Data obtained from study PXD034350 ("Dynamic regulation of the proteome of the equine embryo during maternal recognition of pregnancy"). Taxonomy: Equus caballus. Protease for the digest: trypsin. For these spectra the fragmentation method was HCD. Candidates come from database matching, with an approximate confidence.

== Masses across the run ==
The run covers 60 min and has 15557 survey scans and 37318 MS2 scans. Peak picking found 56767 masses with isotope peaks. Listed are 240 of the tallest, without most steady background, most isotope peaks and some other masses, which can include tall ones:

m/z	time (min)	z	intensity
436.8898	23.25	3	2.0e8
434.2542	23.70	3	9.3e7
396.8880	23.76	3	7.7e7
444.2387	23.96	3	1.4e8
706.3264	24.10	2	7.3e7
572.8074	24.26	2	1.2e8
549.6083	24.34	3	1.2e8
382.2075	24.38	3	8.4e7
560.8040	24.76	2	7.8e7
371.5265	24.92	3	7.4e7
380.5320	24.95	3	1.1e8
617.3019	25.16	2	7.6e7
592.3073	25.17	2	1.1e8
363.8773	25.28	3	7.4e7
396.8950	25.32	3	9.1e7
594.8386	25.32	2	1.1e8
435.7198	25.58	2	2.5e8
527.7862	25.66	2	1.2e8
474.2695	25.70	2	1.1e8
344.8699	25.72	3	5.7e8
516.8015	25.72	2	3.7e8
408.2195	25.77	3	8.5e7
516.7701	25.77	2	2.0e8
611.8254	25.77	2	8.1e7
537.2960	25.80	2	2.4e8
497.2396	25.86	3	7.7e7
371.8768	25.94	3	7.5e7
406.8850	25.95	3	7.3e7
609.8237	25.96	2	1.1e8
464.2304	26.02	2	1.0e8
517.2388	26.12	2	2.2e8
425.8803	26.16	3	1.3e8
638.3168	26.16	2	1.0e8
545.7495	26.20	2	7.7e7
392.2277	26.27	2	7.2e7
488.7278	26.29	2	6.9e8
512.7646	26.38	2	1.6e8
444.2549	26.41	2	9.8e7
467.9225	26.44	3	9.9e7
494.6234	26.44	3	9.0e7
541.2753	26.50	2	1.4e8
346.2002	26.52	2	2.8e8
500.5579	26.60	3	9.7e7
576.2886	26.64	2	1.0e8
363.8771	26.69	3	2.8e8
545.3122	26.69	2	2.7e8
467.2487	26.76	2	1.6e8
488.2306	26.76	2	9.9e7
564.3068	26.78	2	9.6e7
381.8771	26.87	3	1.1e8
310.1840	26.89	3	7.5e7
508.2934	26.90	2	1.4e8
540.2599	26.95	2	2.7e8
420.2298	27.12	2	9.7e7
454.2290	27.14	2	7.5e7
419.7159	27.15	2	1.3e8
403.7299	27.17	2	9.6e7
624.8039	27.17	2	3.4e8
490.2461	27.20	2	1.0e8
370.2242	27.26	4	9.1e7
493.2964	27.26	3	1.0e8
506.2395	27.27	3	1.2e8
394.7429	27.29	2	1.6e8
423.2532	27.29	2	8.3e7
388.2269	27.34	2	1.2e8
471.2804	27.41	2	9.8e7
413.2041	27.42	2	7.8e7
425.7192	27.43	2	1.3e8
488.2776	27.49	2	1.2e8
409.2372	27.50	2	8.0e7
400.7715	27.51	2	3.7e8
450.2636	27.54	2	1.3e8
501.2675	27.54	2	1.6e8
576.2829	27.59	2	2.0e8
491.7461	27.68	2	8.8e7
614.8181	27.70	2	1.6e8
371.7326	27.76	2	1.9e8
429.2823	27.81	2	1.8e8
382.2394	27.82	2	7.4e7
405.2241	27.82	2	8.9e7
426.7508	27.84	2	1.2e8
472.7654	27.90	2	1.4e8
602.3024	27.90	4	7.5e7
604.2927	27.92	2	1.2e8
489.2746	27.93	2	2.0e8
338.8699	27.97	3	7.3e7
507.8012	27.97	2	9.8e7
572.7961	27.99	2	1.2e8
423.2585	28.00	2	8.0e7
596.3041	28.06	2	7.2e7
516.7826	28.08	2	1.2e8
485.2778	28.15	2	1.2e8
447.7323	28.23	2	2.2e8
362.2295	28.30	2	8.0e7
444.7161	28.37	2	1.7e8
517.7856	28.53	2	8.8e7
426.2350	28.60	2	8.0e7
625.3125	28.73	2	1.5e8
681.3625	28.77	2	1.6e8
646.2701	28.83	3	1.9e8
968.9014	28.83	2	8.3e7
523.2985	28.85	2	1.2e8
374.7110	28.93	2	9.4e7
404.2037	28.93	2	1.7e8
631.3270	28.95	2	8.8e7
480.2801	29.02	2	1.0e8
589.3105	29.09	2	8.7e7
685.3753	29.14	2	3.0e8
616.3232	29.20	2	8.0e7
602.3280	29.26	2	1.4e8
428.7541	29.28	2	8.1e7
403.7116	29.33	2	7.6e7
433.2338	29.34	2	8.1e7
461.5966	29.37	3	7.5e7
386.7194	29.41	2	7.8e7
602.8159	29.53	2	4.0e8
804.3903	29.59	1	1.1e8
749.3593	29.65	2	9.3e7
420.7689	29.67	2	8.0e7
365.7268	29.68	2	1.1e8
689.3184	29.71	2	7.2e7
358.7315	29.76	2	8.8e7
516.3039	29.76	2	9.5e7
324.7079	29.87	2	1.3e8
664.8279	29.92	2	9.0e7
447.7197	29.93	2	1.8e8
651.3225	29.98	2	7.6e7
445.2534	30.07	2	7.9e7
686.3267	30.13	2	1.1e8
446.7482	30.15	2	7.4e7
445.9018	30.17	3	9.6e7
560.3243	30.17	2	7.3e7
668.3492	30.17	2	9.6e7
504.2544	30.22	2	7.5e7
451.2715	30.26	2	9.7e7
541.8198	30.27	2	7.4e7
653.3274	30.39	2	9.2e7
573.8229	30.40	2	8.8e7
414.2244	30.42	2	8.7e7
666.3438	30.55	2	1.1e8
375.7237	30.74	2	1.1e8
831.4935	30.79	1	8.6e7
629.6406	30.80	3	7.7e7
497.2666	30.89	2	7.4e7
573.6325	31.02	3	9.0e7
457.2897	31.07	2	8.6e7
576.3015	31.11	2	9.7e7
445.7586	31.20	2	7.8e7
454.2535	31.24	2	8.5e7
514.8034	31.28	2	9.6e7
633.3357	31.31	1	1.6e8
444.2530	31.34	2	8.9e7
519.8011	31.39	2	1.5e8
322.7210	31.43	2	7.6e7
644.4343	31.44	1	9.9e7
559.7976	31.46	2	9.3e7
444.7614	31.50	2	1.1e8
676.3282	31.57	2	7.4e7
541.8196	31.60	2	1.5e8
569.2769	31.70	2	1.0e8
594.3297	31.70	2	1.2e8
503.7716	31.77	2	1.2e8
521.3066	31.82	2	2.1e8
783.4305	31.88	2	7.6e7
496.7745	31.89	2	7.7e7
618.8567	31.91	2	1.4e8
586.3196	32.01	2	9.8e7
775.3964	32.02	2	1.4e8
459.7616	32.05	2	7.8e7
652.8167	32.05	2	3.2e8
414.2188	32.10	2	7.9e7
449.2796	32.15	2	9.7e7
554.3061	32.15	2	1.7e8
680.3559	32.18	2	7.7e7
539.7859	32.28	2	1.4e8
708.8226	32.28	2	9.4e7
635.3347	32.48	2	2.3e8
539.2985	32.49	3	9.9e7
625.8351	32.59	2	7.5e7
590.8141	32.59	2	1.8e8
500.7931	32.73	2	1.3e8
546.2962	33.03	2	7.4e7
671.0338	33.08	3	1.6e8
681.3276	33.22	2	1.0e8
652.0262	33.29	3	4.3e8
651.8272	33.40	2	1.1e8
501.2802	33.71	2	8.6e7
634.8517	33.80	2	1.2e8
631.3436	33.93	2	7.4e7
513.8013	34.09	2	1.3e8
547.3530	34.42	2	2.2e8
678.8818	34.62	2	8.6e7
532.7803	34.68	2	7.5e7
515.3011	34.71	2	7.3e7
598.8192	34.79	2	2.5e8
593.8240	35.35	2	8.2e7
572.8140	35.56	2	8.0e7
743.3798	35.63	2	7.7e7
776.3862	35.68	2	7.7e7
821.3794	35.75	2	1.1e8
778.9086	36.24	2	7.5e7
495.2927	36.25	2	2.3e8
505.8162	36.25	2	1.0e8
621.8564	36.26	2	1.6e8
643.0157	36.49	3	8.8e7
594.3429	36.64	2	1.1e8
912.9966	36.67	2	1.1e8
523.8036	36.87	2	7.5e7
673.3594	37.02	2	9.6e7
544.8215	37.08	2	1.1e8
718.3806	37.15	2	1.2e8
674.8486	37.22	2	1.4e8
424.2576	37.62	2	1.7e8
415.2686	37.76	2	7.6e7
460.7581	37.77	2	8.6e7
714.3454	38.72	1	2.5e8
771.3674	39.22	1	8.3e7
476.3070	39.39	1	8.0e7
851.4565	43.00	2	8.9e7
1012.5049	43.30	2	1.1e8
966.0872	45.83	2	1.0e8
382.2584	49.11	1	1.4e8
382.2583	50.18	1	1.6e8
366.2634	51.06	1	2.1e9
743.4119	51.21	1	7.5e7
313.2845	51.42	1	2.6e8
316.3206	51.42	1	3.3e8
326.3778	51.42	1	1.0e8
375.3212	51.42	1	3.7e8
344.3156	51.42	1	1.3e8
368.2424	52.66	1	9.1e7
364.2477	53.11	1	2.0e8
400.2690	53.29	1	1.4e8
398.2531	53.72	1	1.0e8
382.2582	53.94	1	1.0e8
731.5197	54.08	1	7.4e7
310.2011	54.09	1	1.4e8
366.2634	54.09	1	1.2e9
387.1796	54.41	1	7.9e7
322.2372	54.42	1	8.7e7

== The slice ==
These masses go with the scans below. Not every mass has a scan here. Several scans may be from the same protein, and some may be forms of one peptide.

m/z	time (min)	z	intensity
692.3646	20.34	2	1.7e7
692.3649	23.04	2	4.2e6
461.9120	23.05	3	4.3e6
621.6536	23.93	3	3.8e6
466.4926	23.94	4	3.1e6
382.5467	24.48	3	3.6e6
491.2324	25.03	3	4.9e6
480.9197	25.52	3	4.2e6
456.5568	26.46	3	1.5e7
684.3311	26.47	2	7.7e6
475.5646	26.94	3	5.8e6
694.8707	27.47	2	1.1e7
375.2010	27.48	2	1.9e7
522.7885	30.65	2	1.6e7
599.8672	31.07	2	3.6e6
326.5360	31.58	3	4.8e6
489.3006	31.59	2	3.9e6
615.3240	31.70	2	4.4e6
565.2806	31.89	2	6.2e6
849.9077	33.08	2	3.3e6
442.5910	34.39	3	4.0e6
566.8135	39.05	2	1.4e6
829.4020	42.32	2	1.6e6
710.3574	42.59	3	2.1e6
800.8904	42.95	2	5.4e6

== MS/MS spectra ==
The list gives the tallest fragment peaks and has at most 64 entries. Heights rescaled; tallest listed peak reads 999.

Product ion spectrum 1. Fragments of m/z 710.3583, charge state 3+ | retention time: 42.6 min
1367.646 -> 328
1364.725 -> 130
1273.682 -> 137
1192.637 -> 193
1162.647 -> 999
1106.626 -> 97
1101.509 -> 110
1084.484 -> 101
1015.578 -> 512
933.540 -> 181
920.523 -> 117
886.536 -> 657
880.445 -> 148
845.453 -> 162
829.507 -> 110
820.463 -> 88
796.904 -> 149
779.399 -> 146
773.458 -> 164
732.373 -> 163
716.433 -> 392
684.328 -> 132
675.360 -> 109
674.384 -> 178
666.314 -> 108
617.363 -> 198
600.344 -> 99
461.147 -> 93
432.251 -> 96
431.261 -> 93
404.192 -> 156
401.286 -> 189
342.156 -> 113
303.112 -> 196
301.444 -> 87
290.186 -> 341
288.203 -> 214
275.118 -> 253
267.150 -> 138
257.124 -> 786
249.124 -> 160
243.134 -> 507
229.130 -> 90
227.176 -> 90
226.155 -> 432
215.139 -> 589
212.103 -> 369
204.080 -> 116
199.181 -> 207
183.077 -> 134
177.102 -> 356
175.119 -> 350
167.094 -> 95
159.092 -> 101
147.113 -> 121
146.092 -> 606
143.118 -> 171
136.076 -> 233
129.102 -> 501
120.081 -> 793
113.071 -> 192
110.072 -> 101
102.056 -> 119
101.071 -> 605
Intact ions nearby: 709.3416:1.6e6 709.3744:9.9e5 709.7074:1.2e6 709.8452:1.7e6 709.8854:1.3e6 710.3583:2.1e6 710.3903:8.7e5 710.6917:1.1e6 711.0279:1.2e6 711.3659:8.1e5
Peptide call: LEFFPKPNEFTLENFEK
P(correct): 90%
Peak assignments:
- 102.056: E immonium
- 120.081: F immonium
- 129.102: y1-H2O
- 147.113: y1
- 215.139: a2
- 243.134: b2
- 666.314: y5
- 684.328: y11++
- 732.373: b12++
- 779.399: y6
- 796.904: b13++
- 880.445: y7
- 1367.646: y11

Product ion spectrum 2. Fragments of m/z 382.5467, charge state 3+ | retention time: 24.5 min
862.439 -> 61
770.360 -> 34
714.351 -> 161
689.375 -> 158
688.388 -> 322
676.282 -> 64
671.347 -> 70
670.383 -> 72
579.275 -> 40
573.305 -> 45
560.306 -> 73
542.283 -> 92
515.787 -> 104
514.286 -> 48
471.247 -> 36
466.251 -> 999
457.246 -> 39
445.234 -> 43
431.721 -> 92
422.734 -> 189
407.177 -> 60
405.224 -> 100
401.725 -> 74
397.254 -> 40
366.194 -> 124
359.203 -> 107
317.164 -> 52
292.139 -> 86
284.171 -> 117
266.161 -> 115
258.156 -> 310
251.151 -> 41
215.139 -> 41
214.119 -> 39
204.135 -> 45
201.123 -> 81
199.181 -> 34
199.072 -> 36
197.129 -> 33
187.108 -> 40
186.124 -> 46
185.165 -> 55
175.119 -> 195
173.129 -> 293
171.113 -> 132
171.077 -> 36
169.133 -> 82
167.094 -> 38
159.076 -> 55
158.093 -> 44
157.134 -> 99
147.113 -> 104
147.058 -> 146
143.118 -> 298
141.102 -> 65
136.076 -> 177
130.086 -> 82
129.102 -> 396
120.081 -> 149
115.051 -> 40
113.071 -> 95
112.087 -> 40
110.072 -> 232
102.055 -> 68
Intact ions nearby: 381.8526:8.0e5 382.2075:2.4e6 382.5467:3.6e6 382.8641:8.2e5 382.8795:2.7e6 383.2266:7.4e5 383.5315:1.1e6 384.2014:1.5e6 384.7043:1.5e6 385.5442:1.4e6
Peptide call: no confident match

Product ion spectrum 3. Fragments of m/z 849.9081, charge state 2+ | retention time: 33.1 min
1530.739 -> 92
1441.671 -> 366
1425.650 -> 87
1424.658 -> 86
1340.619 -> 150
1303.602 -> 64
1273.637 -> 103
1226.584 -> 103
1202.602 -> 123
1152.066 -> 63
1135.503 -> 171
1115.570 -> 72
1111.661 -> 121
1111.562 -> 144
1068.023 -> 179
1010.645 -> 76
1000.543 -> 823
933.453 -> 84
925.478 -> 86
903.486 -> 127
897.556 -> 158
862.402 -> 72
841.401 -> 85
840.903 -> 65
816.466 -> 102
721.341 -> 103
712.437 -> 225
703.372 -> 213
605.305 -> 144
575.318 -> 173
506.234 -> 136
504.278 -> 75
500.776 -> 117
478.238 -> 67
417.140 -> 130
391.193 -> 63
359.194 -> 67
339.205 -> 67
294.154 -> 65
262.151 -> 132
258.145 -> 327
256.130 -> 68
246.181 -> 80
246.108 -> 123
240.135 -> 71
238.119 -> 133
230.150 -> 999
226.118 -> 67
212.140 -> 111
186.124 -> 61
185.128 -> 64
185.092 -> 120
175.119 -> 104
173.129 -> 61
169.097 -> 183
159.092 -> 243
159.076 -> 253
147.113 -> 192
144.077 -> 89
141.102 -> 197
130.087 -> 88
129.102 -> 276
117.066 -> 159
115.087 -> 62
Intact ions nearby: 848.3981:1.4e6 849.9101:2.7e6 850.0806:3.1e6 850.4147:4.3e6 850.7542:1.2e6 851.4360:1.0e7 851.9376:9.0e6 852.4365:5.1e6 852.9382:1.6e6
Peptide call: none found

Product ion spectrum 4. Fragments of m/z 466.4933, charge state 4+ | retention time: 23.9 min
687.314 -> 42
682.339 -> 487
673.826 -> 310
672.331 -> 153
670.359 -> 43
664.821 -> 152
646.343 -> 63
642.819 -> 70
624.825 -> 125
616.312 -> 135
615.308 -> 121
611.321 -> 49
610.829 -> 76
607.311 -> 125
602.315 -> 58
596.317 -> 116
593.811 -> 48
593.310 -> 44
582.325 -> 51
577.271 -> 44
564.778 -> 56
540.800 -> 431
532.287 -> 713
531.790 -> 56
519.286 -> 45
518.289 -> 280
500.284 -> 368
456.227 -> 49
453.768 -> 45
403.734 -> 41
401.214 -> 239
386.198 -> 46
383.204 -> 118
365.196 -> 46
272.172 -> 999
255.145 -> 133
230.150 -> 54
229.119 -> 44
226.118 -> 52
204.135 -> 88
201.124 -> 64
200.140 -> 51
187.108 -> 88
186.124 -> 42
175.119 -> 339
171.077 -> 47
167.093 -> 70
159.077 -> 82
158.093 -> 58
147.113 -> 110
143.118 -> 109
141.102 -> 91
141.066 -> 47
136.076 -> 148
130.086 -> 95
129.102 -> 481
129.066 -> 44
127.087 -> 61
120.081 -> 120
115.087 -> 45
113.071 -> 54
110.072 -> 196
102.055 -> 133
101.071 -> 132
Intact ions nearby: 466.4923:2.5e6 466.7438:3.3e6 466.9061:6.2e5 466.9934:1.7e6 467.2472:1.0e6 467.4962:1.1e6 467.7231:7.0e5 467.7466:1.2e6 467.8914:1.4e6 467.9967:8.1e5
Peptide call: GPRPIREAGEQGDVEPR
P(correct): 99%
Peak assignments:
- 101.071: Q immonium
- 102.055: E immonium
- 127.087: a2
- 129.066: int(AG)
- 158.093: y1-NH3
- 175.119: y1
- 201.124: int(VE-CO)
- 229.119: int(VE)
- 255.145: y2-NH3
- 272.172: y2
- 383.204: y3-H2O
- 401.214: y3
- 403.734: b7++
- 500.284: y4
- 532.287: b10++
- 596.317: b11++
- 615.308: y5
- 616.312: b12-NH3++
- 624.825: b12++
- 672.331: y6
- 673.826: b13-NH3++
- 682.339: b13++

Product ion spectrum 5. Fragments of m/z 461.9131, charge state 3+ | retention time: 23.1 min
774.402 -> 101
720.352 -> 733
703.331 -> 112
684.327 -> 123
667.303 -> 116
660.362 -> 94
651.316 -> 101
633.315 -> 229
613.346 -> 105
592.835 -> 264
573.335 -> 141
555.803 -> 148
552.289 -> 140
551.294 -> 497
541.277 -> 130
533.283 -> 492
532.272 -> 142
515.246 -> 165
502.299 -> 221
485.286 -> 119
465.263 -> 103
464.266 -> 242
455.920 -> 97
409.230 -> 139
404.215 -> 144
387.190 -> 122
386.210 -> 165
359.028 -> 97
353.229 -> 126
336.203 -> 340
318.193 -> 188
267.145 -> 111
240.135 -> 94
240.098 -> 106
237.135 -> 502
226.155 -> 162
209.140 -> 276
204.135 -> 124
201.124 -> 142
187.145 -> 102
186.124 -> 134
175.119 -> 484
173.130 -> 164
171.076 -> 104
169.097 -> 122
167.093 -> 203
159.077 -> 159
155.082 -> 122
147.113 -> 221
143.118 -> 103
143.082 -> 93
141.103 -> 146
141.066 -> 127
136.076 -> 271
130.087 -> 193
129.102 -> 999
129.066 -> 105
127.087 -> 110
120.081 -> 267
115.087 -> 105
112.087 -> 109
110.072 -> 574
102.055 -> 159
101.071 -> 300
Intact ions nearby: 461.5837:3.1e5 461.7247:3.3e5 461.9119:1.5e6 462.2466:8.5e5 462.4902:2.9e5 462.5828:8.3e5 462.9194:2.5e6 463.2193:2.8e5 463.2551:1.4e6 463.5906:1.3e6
Peptide call: HVVQSLSTQQEK
P(correct): 99%
Peak assignments:
- 101.071: Q immonium
- 102.055: E immonium
- 110.072: H immonium
- 129.102: y1-H2O
- 130.087: y1-NH3
- 147.113: y1
- 173.130: int(SL-CO)
- 201.124: int(SL)
- 209.140: a2
- 237.135: b2
- 267.145: b5-H2O++
- 318.193: b3-H2O
- 336.203: b3
- 387.190: y3-NH3
- 404.215: y3
- 464.266: b4
- 515.246: y4-NH3
- 532.272: y4
- 533.283: b5-H2O
- 551.294: b5
- 633.315: y5
- 703.331: y6-NH3
- 720.352: y6

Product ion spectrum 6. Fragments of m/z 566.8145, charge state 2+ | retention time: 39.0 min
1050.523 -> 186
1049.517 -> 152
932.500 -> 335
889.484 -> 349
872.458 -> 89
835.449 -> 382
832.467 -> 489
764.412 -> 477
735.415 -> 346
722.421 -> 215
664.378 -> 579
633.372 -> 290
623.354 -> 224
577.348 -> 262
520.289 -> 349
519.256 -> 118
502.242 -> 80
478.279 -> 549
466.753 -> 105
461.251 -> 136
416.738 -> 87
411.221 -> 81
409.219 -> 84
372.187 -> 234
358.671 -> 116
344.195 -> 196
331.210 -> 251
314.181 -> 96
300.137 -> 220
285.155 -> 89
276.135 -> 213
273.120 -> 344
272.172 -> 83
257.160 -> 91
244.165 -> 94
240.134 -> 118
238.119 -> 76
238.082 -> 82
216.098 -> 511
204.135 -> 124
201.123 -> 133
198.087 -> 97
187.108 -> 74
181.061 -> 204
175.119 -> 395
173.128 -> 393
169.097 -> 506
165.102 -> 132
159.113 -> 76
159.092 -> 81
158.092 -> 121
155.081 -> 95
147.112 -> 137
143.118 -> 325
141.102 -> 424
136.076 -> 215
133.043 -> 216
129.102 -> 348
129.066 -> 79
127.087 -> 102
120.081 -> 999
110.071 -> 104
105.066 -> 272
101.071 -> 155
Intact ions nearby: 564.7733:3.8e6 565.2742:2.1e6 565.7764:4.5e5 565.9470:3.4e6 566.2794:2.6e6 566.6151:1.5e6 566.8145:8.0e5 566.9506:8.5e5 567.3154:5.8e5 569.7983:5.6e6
Peptide call: SLPAMIFTPR
P(correct): 99%
Peak assignments:
- 120.081: F immonium
- 158.092: y1-NH3
- 173.128: a2
- 175.119: y1
- 201.123: b2
- 272.172: y2
- 300.137: int(PAM)
- 409.219: y7-H2O++
- 466.753: y8++
- 520.289: y4
- 633.372: y5
- 764.412: y6
- 835.449: y7
- 932.500: y8

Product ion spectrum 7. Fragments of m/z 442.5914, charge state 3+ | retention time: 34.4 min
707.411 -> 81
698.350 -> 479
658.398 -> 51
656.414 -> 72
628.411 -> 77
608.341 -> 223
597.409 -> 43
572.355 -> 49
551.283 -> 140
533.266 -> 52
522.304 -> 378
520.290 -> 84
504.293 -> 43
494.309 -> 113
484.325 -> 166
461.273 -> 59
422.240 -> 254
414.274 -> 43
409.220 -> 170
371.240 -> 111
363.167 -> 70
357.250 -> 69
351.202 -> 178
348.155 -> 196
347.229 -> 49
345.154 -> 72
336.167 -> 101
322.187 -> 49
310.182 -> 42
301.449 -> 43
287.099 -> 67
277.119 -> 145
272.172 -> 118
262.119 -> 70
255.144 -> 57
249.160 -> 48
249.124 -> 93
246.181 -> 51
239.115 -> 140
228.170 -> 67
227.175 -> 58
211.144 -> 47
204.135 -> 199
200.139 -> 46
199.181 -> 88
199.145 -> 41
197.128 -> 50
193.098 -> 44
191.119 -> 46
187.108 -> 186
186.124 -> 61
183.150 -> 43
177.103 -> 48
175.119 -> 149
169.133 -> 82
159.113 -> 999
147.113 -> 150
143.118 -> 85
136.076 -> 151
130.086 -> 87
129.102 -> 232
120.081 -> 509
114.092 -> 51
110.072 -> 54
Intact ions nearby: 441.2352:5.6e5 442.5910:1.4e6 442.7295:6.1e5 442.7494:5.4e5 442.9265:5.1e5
Peptide call: THLGLPVFNTVK
P(correct): 99%
Peak assignments:
- 110.072: H immonium
- 120.081: F immonium
- 129.102: y1-H2O
- 130.086: y1-NH3
- 147.113: y1
- 228.170: y2-H2O
- 239.115: b2
- 246.181: y2
- 310.182: b6++
- 345.154: int(FNT-H2O)
- 347.229: y3
- 363.167: int(FNT)
- 409.220: b4
- 461.273: y4
- 494.309: a5
- 504.293: b5-H2O
- 522.304: b5
- 608.341: y5
- 707.411: y6

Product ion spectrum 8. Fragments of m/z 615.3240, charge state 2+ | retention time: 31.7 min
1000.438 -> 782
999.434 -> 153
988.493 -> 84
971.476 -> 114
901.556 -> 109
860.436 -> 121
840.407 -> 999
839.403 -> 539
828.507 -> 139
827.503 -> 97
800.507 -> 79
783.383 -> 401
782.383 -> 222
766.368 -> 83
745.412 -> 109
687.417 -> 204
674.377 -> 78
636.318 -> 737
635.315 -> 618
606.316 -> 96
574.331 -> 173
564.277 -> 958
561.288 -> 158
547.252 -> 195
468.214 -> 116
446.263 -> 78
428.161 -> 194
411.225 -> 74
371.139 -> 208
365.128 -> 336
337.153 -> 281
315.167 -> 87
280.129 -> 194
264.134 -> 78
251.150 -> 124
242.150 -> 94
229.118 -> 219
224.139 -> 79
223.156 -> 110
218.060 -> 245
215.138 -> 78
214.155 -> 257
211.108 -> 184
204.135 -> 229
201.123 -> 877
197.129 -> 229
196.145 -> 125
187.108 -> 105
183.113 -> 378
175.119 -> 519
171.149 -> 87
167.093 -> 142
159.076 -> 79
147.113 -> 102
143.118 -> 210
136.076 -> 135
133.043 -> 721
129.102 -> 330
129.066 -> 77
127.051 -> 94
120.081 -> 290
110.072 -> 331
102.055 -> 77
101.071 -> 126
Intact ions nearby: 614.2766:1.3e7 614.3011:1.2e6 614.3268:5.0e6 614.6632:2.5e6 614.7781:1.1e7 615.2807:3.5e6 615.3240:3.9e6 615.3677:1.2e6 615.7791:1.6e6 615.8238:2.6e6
Peptide call: QIQDAIDLE(+57.02)K
P(correct): 35%
Peak assignments:
- 101.071: a1
- 129.102: y1-H2O
- 147.113: y1
- 214.155: a2
- 224.139: b2-H2O
- 242.150: b2
- 315.167: y2-H2O
- 446.263: y3
- 468.214: b4-NH3
- 561.288: y4
- 606.316: prec-H2O++
- 674.377: y5
- 745.412: y6
- 766.368: b7-H2O
- 860.436: y7
- 971.476: y8-NH3
- 988.493: y8

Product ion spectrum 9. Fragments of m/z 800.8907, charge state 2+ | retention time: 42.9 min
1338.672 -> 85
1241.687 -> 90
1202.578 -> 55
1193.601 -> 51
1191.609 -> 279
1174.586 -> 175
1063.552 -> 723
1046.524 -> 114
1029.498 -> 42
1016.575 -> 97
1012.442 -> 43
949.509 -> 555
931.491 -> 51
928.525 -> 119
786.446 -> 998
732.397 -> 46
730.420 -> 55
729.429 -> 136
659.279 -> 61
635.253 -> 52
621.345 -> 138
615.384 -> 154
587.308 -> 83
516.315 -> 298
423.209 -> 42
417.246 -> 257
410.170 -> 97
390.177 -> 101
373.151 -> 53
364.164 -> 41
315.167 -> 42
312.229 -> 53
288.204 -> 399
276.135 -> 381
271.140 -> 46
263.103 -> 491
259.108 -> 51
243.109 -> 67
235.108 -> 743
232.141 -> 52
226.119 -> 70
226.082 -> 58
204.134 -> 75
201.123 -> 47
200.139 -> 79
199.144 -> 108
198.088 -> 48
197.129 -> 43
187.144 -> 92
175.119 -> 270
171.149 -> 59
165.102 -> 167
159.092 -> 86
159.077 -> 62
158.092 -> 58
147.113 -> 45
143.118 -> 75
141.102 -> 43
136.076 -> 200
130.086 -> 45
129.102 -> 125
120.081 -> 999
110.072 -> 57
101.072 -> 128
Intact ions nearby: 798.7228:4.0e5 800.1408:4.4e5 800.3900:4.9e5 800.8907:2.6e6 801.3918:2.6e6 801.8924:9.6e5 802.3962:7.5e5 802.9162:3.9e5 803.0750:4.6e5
Peptide call: DFFQNYGNVVELR
P(correct): 99%
Peak assignments:
- 101.072: Q immonium
- 120.081: F immonium
- 136.076: Y immonium
- 158.092: y1-NH3
- 171.149: int(VV-CO)
- 175.119: y1
- 199.144: int(VV)
- 235.108: a2
- 243.109: int(QN)
- 263.103: b2
- 271.140: int(GNV)
- 276.135: int(FQ)
- 288.204: y2
- 390.177: int(FQN)
- 410.170: b3
- 417.246: y3
- 516.315: y4
- 587.308: y10-H2O++
- 615.384: y5
- 635.253: b5-NH3
- 729.429: y6
- 786.446: y7
- 931.491: y8-H2O
- 949.509: y8
- 1046.524: y9-NH3
- 1063.552: y9
- 1174.586: y10-NH3
- 1191.609: y10
- 1338.672: y11

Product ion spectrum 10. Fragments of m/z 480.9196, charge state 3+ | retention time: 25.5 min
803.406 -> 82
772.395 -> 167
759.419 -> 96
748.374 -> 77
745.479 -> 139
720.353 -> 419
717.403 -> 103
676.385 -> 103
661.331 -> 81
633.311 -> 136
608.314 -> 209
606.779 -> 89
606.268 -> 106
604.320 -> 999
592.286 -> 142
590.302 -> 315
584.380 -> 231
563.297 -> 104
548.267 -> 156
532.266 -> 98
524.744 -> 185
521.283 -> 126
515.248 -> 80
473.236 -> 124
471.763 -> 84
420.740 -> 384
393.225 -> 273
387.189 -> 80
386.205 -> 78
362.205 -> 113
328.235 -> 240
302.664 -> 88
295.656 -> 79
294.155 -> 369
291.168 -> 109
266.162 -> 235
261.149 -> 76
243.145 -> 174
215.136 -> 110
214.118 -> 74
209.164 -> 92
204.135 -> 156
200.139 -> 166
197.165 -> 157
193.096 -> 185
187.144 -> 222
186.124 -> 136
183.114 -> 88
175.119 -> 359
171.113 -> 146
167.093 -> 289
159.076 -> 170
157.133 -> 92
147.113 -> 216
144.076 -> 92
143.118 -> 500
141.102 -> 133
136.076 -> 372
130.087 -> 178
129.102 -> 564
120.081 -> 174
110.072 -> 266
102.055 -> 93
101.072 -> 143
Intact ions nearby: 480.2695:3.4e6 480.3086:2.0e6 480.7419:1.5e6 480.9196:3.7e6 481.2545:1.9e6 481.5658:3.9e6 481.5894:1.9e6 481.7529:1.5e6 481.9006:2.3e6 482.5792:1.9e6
Peptide call: H(+57.02)VVQSLSTQQEK
P(correct): 40%
Close rivals: (+57.02)-HVVQSLSTQQEK, probability 30%
The doubt is over which residue is modified.
Peak assignments (top candidate):
- 101.072: Q immonium
- 102.055: E immonium
- 110.072: H immonium
- 129.102: y1-H2O
- 130.087: y1-NH3
- 147.113: y1
- 167.093: a1
- 261.149: b4++
- 266.162: a2
- 294.155: b2
- 295.656: b5-H2O++
- 386.205: y3-H2O
- 387.189: y3-NH3
- 393.225: b3
- 515.248: y4-NH3
- 521.283: b4
- 532.266: y4
- 590.302: b5-H2O
- 608.314: b5
- 633.311: y5
- 720.353: y6

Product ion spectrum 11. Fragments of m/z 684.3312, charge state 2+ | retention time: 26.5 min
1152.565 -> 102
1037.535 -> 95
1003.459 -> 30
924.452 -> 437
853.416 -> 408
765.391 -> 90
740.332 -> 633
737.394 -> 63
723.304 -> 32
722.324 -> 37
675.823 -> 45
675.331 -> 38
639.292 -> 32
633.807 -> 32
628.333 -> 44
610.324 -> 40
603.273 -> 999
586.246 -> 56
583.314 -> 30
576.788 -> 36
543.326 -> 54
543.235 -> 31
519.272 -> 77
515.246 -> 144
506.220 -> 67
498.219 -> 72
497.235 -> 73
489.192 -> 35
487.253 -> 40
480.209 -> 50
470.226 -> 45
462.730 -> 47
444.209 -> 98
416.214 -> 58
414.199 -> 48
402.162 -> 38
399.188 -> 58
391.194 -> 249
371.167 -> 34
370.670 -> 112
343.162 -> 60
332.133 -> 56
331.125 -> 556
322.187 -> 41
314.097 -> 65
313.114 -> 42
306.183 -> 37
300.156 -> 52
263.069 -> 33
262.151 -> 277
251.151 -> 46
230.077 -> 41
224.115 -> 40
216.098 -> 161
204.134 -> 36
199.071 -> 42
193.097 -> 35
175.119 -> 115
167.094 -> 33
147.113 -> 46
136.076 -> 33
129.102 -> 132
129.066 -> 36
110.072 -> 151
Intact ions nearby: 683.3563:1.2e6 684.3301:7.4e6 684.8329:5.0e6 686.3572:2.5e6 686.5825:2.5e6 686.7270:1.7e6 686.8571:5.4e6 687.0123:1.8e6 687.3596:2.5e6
Peptide call: TNDLALHPDESR
P(correct): 99%
Peak assignments:
- 110.072: H immonium
- 175.119: y1
- 199.071: b2-NH3
- 216.098: b2
- 230.077: int(ND)
- 251.151: int(LH)
- 262.151: y2
- 300.156: int(DLA)
- 313.114: b3-H2O
- 314.097: b3-NH3
- 322.187: int(ALH)
- 331.125: b3
- 343.162: int(NDL)
- 370.670: y6++
- 391.194: y3
- 414.199: int(NDLA)
- 416.214: a4
- 444.209: b4
- 462.730: y8++
- 487.253: a5
- 489.192: y4-NH3
- 497.235: b5-H2O
- 498.219: b5-NH3
- 506.220: y4
- 515.246: b5
- 519.272: y9++
- 576.788: y10++
- 586.246: y5-NH3
- 603.273: y5
- 610.324: b6-H2O
- 628.333: b6
- 633.807: y11++
- 675.331: prec-H2O++
- 675.823: prec-NH3++
- 722.324: y6-H2O
- 723.304: y6-NH3
- 737.394: a7
- 740.332: y6
- 765.391: b7
- 853.416: y7
- 924.452: y8
- 1037.535: y9
- 1152.565: y10

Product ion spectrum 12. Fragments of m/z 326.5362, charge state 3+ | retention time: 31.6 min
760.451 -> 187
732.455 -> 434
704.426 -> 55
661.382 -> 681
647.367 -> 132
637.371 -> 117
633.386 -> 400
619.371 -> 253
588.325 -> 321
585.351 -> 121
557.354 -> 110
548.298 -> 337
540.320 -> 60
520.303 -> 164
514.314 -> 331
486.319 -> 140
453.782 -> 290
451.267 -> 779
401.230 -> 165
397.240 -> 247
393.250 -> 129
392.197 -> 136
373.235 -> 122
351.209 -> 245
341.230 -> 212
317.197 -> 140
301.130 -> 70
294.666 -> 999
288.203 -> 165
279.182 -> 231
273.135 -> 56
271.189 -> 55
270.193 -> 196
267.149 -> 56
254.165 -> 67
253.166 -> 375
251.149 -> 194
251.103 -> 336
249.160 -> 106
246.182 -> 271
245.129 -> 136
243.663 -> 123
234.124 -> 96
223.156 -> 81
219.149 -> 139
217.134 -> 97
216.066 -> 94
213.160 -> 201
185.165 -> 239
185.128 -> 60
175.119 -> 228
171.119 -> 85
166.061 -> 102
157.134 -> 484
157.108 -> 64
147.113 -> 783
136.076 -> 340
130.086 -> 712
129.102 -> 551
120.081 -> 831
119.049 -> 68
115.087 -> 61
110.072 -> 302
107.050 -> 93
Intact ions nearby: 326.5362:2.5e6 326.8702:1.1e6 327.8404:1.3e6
Peptide call: ALRPFFVK
P(correct): 99%
Peak assignments:
- 120.081: F immonium
- 129.102: y1-H2O
- 130.086: y1-NH3
- 147.113: y1
- 157.134: a2
- 171.119: b3++
- 185.128: b2
- 246.182: y2
- 341.230: b3
- 392.197: int(PFF)
- 393.250: y3
- 397.240: y6++
- 401.230: int(RPF)
- 453.782: y7++
- 514.314: int(LRPF)
- 540.320: y4
- 548.298: int(RPFF)
- 557.354: a5
- 585.351: b5
- 637.371: y5

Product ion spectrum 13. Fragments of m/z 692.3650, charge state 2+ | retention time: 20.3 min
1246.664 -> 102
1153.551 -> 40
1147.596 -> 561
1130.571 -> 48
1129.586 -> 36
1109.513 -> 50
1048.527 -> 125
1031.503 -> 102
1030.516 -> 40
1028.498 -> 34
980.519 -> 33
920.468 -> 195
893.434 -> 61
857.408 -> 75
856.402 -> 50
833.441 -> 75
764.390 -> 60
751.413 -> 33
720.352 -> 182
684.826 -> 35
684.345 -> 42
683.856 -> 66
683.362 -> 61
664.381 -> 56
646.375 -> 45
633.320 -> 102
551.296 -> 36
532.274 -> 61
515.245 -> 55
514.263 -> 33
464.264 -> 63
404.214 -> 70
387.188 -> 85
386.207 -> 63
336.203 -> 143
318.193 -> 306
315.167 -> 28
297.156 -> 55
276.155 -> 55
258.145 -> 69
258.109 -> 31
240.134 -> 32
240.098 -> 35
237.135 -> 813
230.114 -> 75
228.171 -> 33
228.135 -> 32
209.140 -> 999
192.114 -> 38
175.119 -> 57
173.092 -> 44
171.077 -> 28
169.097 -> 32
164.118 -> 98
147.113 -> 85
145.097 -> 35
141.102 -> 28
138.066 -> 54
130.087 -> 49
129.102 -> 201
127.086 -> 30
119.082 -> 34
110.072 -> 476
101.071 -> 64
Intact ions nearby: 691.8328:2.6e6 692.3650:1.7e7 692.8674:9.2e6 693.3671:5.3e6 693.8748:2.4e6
The same neutral mass as scan 5, in a different charge state, but 3 min earlier. The peaks in common include that scan's b3, b4, b5, y1, y3, y4, y5 and y6.
Peptide call: HVVQSLSTQQEK
P(correct): 99%
Peak assignments:
- 101.071: Q immonium
- 110.072: H immonium
- 129.102: y1-H2O
- 130.087: y1-NH3
- 147.113: y1
- 209.140: a2
- 228.135: int(VQ)
- 230.114: int(TQ)
- 237.135: b2
- 240.098: int(QE-H2O)
- 258.109: int(QE)
- 258.145: y2-H2O
- 276.155: y2
- 297.156: int(VQS-H2O)
- 315.167: int(VQS)
- 318.193: b3-H2O
- 336.203: b3
- 386.207: y3-H2O
- 387.188: y3-NH3
- 404.214: y3
- 464.264: b4
- 514.263: y4-H2O
- 515.245: y4-NH3
- 532.274: y4
- 551.296: b5
- 633.320: y5
- 664.381: b6
- 683.362: prec-H2O++
- 683.856: prec-NH3++
- 720.352: y6
- 751.413: b7
- 833.441: y7
- 920.468: y8
- 980.519: b9
- 1030.516: y9-H2O
- 1031.503: y9-NH3
- 1048.527: y9
- 1129.586: y10-H2O
- 1130.571: y10-NH3
- 1147.596: y10
- 1246.664: y11

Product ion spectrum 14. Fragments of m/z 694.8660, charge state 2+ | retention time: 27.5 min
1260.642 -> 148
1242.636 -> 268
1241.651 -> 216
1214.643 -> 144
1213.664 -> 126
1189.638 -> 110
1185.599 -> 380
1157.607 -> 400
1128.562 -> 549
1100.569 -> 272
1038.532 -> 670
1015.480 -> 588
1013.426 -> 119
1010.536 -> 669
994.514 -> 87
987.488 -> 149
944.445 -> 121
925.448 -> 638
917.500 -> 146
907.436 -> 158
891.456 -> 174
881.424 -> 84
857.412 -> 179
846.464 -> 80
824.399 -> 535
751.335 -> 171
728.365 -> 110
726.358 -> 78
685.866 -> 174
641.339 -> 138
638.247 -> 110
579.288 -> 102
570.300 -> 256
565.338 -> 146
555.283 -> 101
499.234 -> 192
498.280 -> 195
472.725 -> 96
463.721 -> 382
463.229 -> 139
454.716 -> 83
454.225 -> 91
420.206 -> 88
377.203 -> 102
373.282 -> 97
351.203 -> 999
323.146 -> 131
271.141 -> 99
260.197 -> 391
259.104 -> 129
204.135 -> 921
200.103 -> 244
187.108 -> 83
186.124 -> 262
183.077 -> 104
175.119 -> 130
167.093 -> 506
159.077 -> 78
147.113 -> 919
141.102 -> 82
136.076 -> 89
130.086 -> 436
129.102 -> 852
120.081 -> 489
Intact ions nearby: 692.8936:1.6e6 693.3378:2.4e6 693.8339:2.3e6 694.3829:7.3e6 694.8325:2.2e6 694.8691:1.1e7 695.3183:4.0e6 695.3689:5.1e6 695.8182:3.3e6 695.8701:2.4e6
Peptide call: AQAARPGGDTIFGK
P(correct): 99%
Peak assignments:
- 120.081: F immonium
- 129.102: y1-H2O
- 130.086: y1-NH3
- 147.113: y1
- 183.077: b2-NH3
- 186.124: y2-H2O
- 187.108: y2-NH3
- 200.103: b2
- 204.135: y2
- 271.141: b3
- 351.203: y3
- 454.225: b10-H2O++
- 454.716: b10-NH3++
- 463.229: b10++
- 498.280: b5
- 565.338: y5
- 685.866: prec-H2O++
- 824.399: b9
- 891.456: y9
- 907.436: b10-H2O
- 925.448: b10
- 1010.536: a11
- 1038.532: b11
- 1157.607: a12
- 1185.599: b12
- 1189.638: y12
- 1242.636: b13
Likely co-fragmented peptide: RAVAGDASESALLK, 2+, precursor 694.38. Ions: y2 260.197, y3 373.282, b6 570.300, b7 641.339, b8 728.365, b9 857.412, b10 944.445, b11 1015.480, b12 1128.562, b13 1241.651

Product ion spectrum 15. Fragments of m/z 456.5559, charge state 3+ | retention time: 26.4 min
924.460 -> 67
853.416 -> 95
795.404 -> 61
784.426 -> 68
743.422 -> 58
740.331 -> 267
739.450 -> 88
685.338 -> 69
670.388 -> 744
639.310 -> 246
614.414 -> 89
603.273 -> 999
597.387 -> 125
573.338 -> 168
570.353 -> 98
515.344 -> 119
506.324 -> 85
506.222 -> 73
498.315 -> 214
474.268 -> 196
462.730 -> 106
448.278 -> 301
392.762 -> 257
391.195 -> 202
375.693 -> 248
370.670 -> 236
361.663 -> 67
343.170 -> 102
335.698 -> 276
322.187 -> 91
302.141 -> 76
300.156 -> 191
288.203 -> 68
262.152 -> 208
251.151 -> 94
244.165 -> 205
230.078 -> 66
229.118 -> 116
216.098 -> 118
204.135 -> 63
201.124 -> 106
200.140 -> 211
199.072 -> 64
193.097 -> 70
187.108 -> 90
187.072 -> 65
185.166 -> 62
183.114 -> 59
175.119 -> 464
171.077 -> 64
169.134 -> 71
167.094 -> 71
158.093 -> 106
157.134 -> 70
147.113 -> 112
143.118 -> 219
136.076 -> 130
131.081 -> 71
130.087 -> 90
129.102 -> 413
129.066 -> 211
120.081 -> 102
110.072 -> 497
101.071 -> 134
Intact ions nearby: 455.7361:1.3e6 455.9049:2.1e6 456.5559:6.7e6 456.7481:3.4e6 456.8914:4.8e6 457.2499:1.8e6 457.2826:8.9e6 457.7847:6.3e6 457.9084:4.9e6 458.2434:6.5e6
The same neutral mass as scan 11, at another charge and at about the same time. Recurring here: that scan's y3, y4, y5, y6, y6++, y7, y8 and y8++.
Peptide call: TNDLALHPDESR
P(correct): 99%
Peak assignments:
- 110.072: H immonium
- 158.093: y1-NH3
- 175.119: y1
- 199.072: b2-NH3
- 216.098: b2
- 262.152: y2
- 300.156: int(DLA)
- 302.141: y5++
- 322.187: int(ALH)
- 361.663: y6-H2O++
- 370.670: y6++
- 391.195: y3
- 462.730: y8++
- 506.222: y4
- 603.273: y5
- 740.331: y6
- 853.416: y7
- 924.460: y8

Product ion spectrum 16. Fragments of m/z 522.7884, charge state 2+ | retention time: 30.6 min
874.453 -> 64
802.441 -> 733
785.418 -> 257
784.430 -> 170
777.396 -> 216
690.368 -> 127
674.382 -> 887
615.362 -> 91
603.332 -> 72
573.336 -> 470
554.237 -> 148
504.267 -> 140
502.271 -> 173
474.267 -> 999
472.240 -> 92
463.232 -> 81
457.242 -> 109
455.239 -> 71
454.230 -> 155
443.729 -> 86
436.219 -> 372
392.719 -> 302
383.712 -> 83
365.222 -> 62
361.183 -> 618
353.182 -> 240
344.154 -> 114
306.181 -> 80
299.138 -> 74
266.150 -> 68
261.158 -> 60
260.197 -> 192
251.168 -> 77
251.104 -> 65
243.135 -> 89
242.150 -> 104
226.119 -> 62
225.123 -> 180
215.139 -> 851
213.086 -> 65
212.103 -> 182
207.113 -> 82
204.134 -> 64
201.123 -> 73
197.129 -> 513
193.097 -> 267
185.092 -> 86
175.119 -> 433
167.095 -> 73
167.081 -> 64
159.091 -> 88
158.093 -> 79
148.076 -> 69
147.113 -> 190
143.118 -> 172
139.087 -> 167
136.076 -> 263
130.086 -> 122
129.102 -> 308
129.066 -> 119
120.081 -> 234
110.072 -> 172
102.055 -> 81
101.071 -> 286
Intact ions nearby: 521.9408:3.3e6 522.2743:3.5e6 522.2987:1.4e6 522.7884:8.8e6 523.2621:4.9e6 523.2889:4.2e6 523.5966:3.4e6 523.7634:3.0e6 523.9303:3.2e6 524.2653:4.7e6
Peptide call: EIQTVLGER
P(correct): 99%
Peak assignments:
- 101.071: Q immonium
- 102.055: a1
- 158.093: y1-NH3
- 175.119: y1
- 201.123: int(TV)
- 215.139: a2
- 225.123: b2-H2O
- 242.150: int(IQ)
- 243.135: b2
- 344.154: y3-NH3
- 353.182: b3-H2O
- 361.183: y3
- 392.719: y7-H2O++
- 454.230: b4-H2O
- 457.242: y4-NH3
- 472.240: b4
- 474.267: y4
- 573.336: y5
- 674.382: y6
- 784.430: y7-H2O
- 785.418: y7-NH3
- 802.441: y7

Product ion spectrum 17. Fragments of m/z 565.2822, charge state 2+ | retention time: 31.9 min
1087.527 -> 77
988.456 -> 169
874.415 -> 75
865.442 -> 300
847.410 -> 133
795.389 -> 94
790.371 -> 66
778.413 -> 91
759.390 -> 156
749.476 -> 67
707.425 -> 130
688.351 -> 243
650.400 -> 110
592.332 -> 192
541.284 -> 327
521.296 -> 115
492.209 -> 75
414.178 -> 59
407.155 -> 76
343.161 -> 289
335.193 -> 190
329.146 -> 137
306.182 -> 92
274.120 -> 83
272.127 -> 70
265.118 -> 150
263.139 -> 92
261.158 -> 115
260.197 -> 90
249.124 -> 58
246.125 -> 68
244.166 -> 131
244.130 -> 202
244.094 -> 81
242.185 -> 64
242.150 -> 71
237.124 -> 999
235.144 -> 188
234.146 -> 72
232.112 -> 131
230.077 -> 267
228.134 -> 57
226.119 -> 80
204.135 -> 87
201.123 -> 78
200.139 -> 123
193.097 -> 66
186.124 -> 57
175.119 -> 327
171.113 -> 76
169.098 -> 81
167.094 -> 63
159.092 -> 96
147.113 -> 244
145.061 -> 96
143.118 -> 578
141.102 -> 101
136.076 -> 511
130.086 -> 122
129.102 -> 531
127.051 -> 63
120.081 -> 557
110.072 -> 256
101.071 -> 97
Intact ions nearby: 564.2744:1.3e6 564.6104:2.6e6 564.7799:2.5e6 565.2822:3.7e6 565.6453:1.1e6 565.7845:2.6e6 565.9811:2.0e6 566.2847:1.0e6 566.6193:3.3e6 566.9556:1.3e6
Peptide call: TYSWASVTSK
P(correct): 99%
Peak assignments:
- 129.102: y1-H2O
- 130.086: y1-NH3
- 136.076: Y immonium
- 147.113: y1
- 159.092: W immonium
- 234.146: y2
- 237.124: a2
- 265.118: b2
- 335.193: y3
- 521.296: y5
- 592.332: y6
- 778.413: y7
- 865.442: y8

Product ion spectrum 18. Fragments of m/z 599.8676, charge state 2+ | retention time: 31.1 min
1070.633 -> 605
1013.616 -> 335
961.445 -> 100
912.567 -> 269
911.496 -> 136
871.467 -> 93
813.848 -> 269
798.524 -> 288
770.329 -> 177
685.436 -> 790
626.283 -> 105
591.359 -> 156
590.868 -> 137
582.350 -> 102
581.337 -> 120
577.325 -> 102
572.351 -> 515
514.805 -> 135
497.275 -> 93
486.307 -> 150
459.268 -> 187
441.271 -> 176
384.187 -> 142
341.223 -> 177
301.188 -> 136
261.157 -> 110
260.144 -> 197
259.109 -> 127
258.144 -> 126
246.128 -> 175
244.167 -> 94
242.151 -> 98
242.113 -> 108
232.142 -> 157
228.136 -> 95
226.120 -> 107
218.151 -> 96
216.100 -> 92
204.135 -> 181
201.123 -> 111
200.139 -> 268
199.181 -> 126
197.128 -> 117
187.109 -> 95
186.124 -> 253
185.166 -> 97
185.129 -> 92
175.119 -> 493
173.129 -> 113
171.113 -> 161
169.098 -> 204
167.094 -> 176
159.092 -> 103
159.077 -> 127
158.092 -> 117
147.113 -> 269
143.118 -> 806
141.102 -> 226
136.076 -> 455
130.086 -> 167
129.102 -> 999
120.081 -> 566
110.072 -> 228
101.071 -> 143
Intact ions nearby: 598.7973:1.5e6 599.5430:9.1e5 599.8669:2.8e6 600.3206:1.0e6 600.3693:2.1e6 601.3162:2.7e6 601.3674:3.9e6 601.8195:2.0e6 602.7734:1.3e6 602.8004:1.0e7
Peptide call: KGTNIILNIGR
P(correct): 99%
Peak assignments:
- 158.092: y1-NH3
- 169.098: b2-NH3
- 175.119: y1
- 186.124: b2
- 232.142: y2
- 384.187: b4-NH3
- 459.268: y4
- 497.275: b5-NH3
- 572.351: y5
- 590.868: prec-H2O++
- 591.359: prec-NH3++
- 685.436: y6
- 798.524: y7
- 912.567: y8
- 1013.616: y9
- 1070.633: y10

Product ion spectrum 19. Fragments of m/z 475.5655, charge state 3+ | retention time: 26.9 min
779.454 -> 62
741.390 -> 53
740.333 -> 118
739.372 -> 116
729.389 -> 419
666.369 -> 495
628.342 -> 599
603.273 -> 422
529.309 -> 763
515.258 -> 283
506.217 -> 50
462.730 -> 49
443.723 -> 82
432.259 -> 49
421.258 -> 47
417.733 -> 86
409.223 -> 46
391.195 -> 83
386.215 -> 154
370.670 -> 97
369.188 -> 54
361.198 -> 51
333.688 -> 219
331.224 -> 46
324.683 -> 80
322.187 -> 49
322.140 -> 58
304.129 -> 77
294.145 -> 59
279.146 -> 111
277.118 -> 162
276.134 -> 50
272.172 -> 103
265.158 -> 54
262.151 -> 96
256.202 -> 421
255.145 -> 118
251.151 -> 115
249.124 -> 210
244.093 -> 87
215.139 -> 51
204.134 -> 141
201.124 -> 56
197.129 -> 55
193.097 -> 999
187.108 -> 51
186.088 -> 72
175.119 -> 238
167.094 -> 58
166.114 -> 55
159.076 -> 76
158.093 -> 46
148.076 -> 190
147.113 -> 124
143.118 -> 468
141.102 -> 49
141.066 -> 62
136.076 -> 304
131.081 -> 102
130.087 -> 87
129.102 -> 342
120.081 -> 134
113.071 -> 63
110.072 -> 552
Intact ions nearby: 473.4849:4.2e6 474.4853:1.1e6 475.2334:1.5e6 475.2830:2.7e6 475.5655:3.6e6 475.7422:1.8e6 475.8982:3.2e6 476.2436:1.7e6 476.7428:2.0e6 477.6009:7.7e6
Against scan 11, the neutral mass is about 57.03 Da heavier. Shared peaks include scan 11's y1, y2, y3, y4, y5, y6, y6++ and y8++.
Peptide call: (+57.02)-TNDLALHPDESR
P(correct): 70%
Peak assignments:
- 110.072: H immonium
- 131.081: a1
- 158.093: y1-NH3
- 159.076: b1
- 175.119: y1
- 262.151: y2
- 370.670: y6++
- 391.195: y3
- 462.730: y8++
- 506.217: y4
- 603.273: y5
- 740.333: y6

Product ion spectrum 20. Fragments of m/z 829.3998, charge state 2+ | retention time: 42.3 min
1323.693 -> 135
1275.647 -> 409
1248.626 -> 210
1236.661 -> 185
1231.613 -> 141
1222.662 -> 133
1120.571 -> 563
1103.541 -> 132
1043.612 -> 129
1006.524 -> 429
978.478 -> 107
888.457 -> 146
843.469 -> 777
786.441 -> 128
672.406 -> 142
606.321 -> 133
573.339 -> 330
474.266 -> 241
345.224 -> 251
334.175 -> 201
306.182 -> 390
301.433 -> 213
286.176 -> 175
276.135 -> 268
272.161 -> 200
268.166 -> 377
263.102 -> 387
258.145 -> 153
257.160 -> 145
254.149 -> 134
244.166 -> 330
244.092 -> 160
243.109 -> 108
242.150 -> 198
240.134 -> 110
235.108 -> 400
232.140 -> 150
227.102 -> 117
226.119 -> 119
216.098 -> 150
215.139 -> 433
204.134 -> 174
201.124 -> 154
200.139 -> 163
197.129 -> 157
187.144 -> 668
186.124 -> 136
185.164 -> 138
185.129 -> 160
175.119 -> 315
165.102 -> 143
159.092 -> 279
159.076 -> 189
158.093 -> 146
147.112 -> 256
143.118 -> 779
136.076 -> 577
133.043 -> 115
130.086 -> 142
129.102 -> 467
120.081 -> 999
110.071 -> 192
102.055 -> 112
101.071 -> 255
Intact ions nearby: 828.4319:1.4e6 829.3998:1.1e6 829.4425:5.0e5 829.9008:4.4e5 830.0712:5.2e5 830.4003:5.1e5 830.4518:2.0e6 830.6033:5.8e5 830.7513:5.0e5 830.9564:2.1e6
Peptide call: DFFQNYGNVVE(+57.02)LR
P(correct): 40%
Peak assignments:
- 101.071: Q immonium
- 120.081: F immonium
- 136.076: Y immonium
- 158.093: y1-NH3
- 175.119: y1
- 235.108: a2
- 263.102: b2
- 474.266: y3
- 573.339: y4
- 672.406: y5
- 786.441: y6
- 843.469: y7
- 1006.524: y8
- 1103.541: y9-NH3
- 1120.571: y9
- 1231.613: y10-NH3
- 1248.626: y10

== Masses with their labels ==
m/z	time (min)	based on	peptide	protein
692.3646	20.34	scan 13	HVVQSLSTQQEK	ATP5PB
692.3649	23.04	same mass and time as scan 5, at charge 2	HVVQSLSTQQEK	ATP5PB
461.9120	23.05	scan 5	HVVQSLSTQQEK	ATP5PB
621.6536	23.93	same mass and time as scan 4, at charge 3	GPRPIREAGEQGDVEPR	G3BP1
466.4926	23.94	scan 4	GPRPIREAGEQGDVEPR	G3BP1
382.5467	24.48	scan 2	no label	-
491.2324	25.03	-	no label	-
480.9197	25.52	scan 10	H(+57.02)VVQSLSTQQEK (only a guess)	ATP5PB, if the peptide is right
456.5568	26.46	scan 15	TNDLALHPDESR	CYP19A1
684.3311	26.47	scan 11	TNDLALHPDESR	CYP19A1
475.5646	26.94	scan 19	(+57.02)-TNDLALHPDESR (uncertain)	CYP19A1, if the peptide is right
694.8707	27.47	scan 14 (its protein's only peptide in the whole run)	AQAARPGGDTIFGK	HINT1 (rests on one peptide)
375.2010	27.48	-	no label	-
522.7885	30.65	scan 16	EIQTVLGER	CYP19A1
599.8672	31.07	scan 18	KGTNIILNIGR	CYP19A1
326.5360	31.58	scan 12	ALRPFFVK	CYP19A1
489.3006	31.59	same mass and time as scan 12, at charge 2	ALRPFFVK	CYP19A1
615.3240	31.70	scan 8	QIQDAIDLE(+57.02)K (only a guess)	ATP5PB, if the peptide is right
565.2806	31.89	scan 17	TYSWASVTSK	G3BP1
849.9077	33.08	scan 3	no label	-
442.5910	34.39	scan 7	THLGLPVFNTVK	Mitochondrial succinyl-CoA ligase (GDP-forming) subunit alpha-like protein (K9K3M7)
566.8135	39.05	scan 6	SLPAMIFTPR	CYP19A1
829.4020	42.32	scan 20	DFFQNYGNVVE(+57.02)LR (only a guess)	G3BP1, if the peptide is right
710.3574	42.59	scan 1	LEFFPKPNEFTLENFEK	CYP19A1
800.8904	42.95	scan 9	DFFQNYGNVVELR	G3BP1

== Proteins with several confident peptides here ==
- Scans 1, 6, 11, 12, 15, 16 and 18: 6 peptides of Aromatase (CYP19A1, O46512). These scans cover residues 143-150, 335-343, 390-400, 404-420 and 474-495 of its 503 residues. Scan 19 may belong here too.
- Scans 4, 9 and 17: 3 peptides of Ras GTPase-activating protein-binding protein 1 (G3BP1, A0A9L0RQY4). These scans cover residues 293-302, 360-376 and 403-415 of its 511 residues. Scan 20 may belong here too.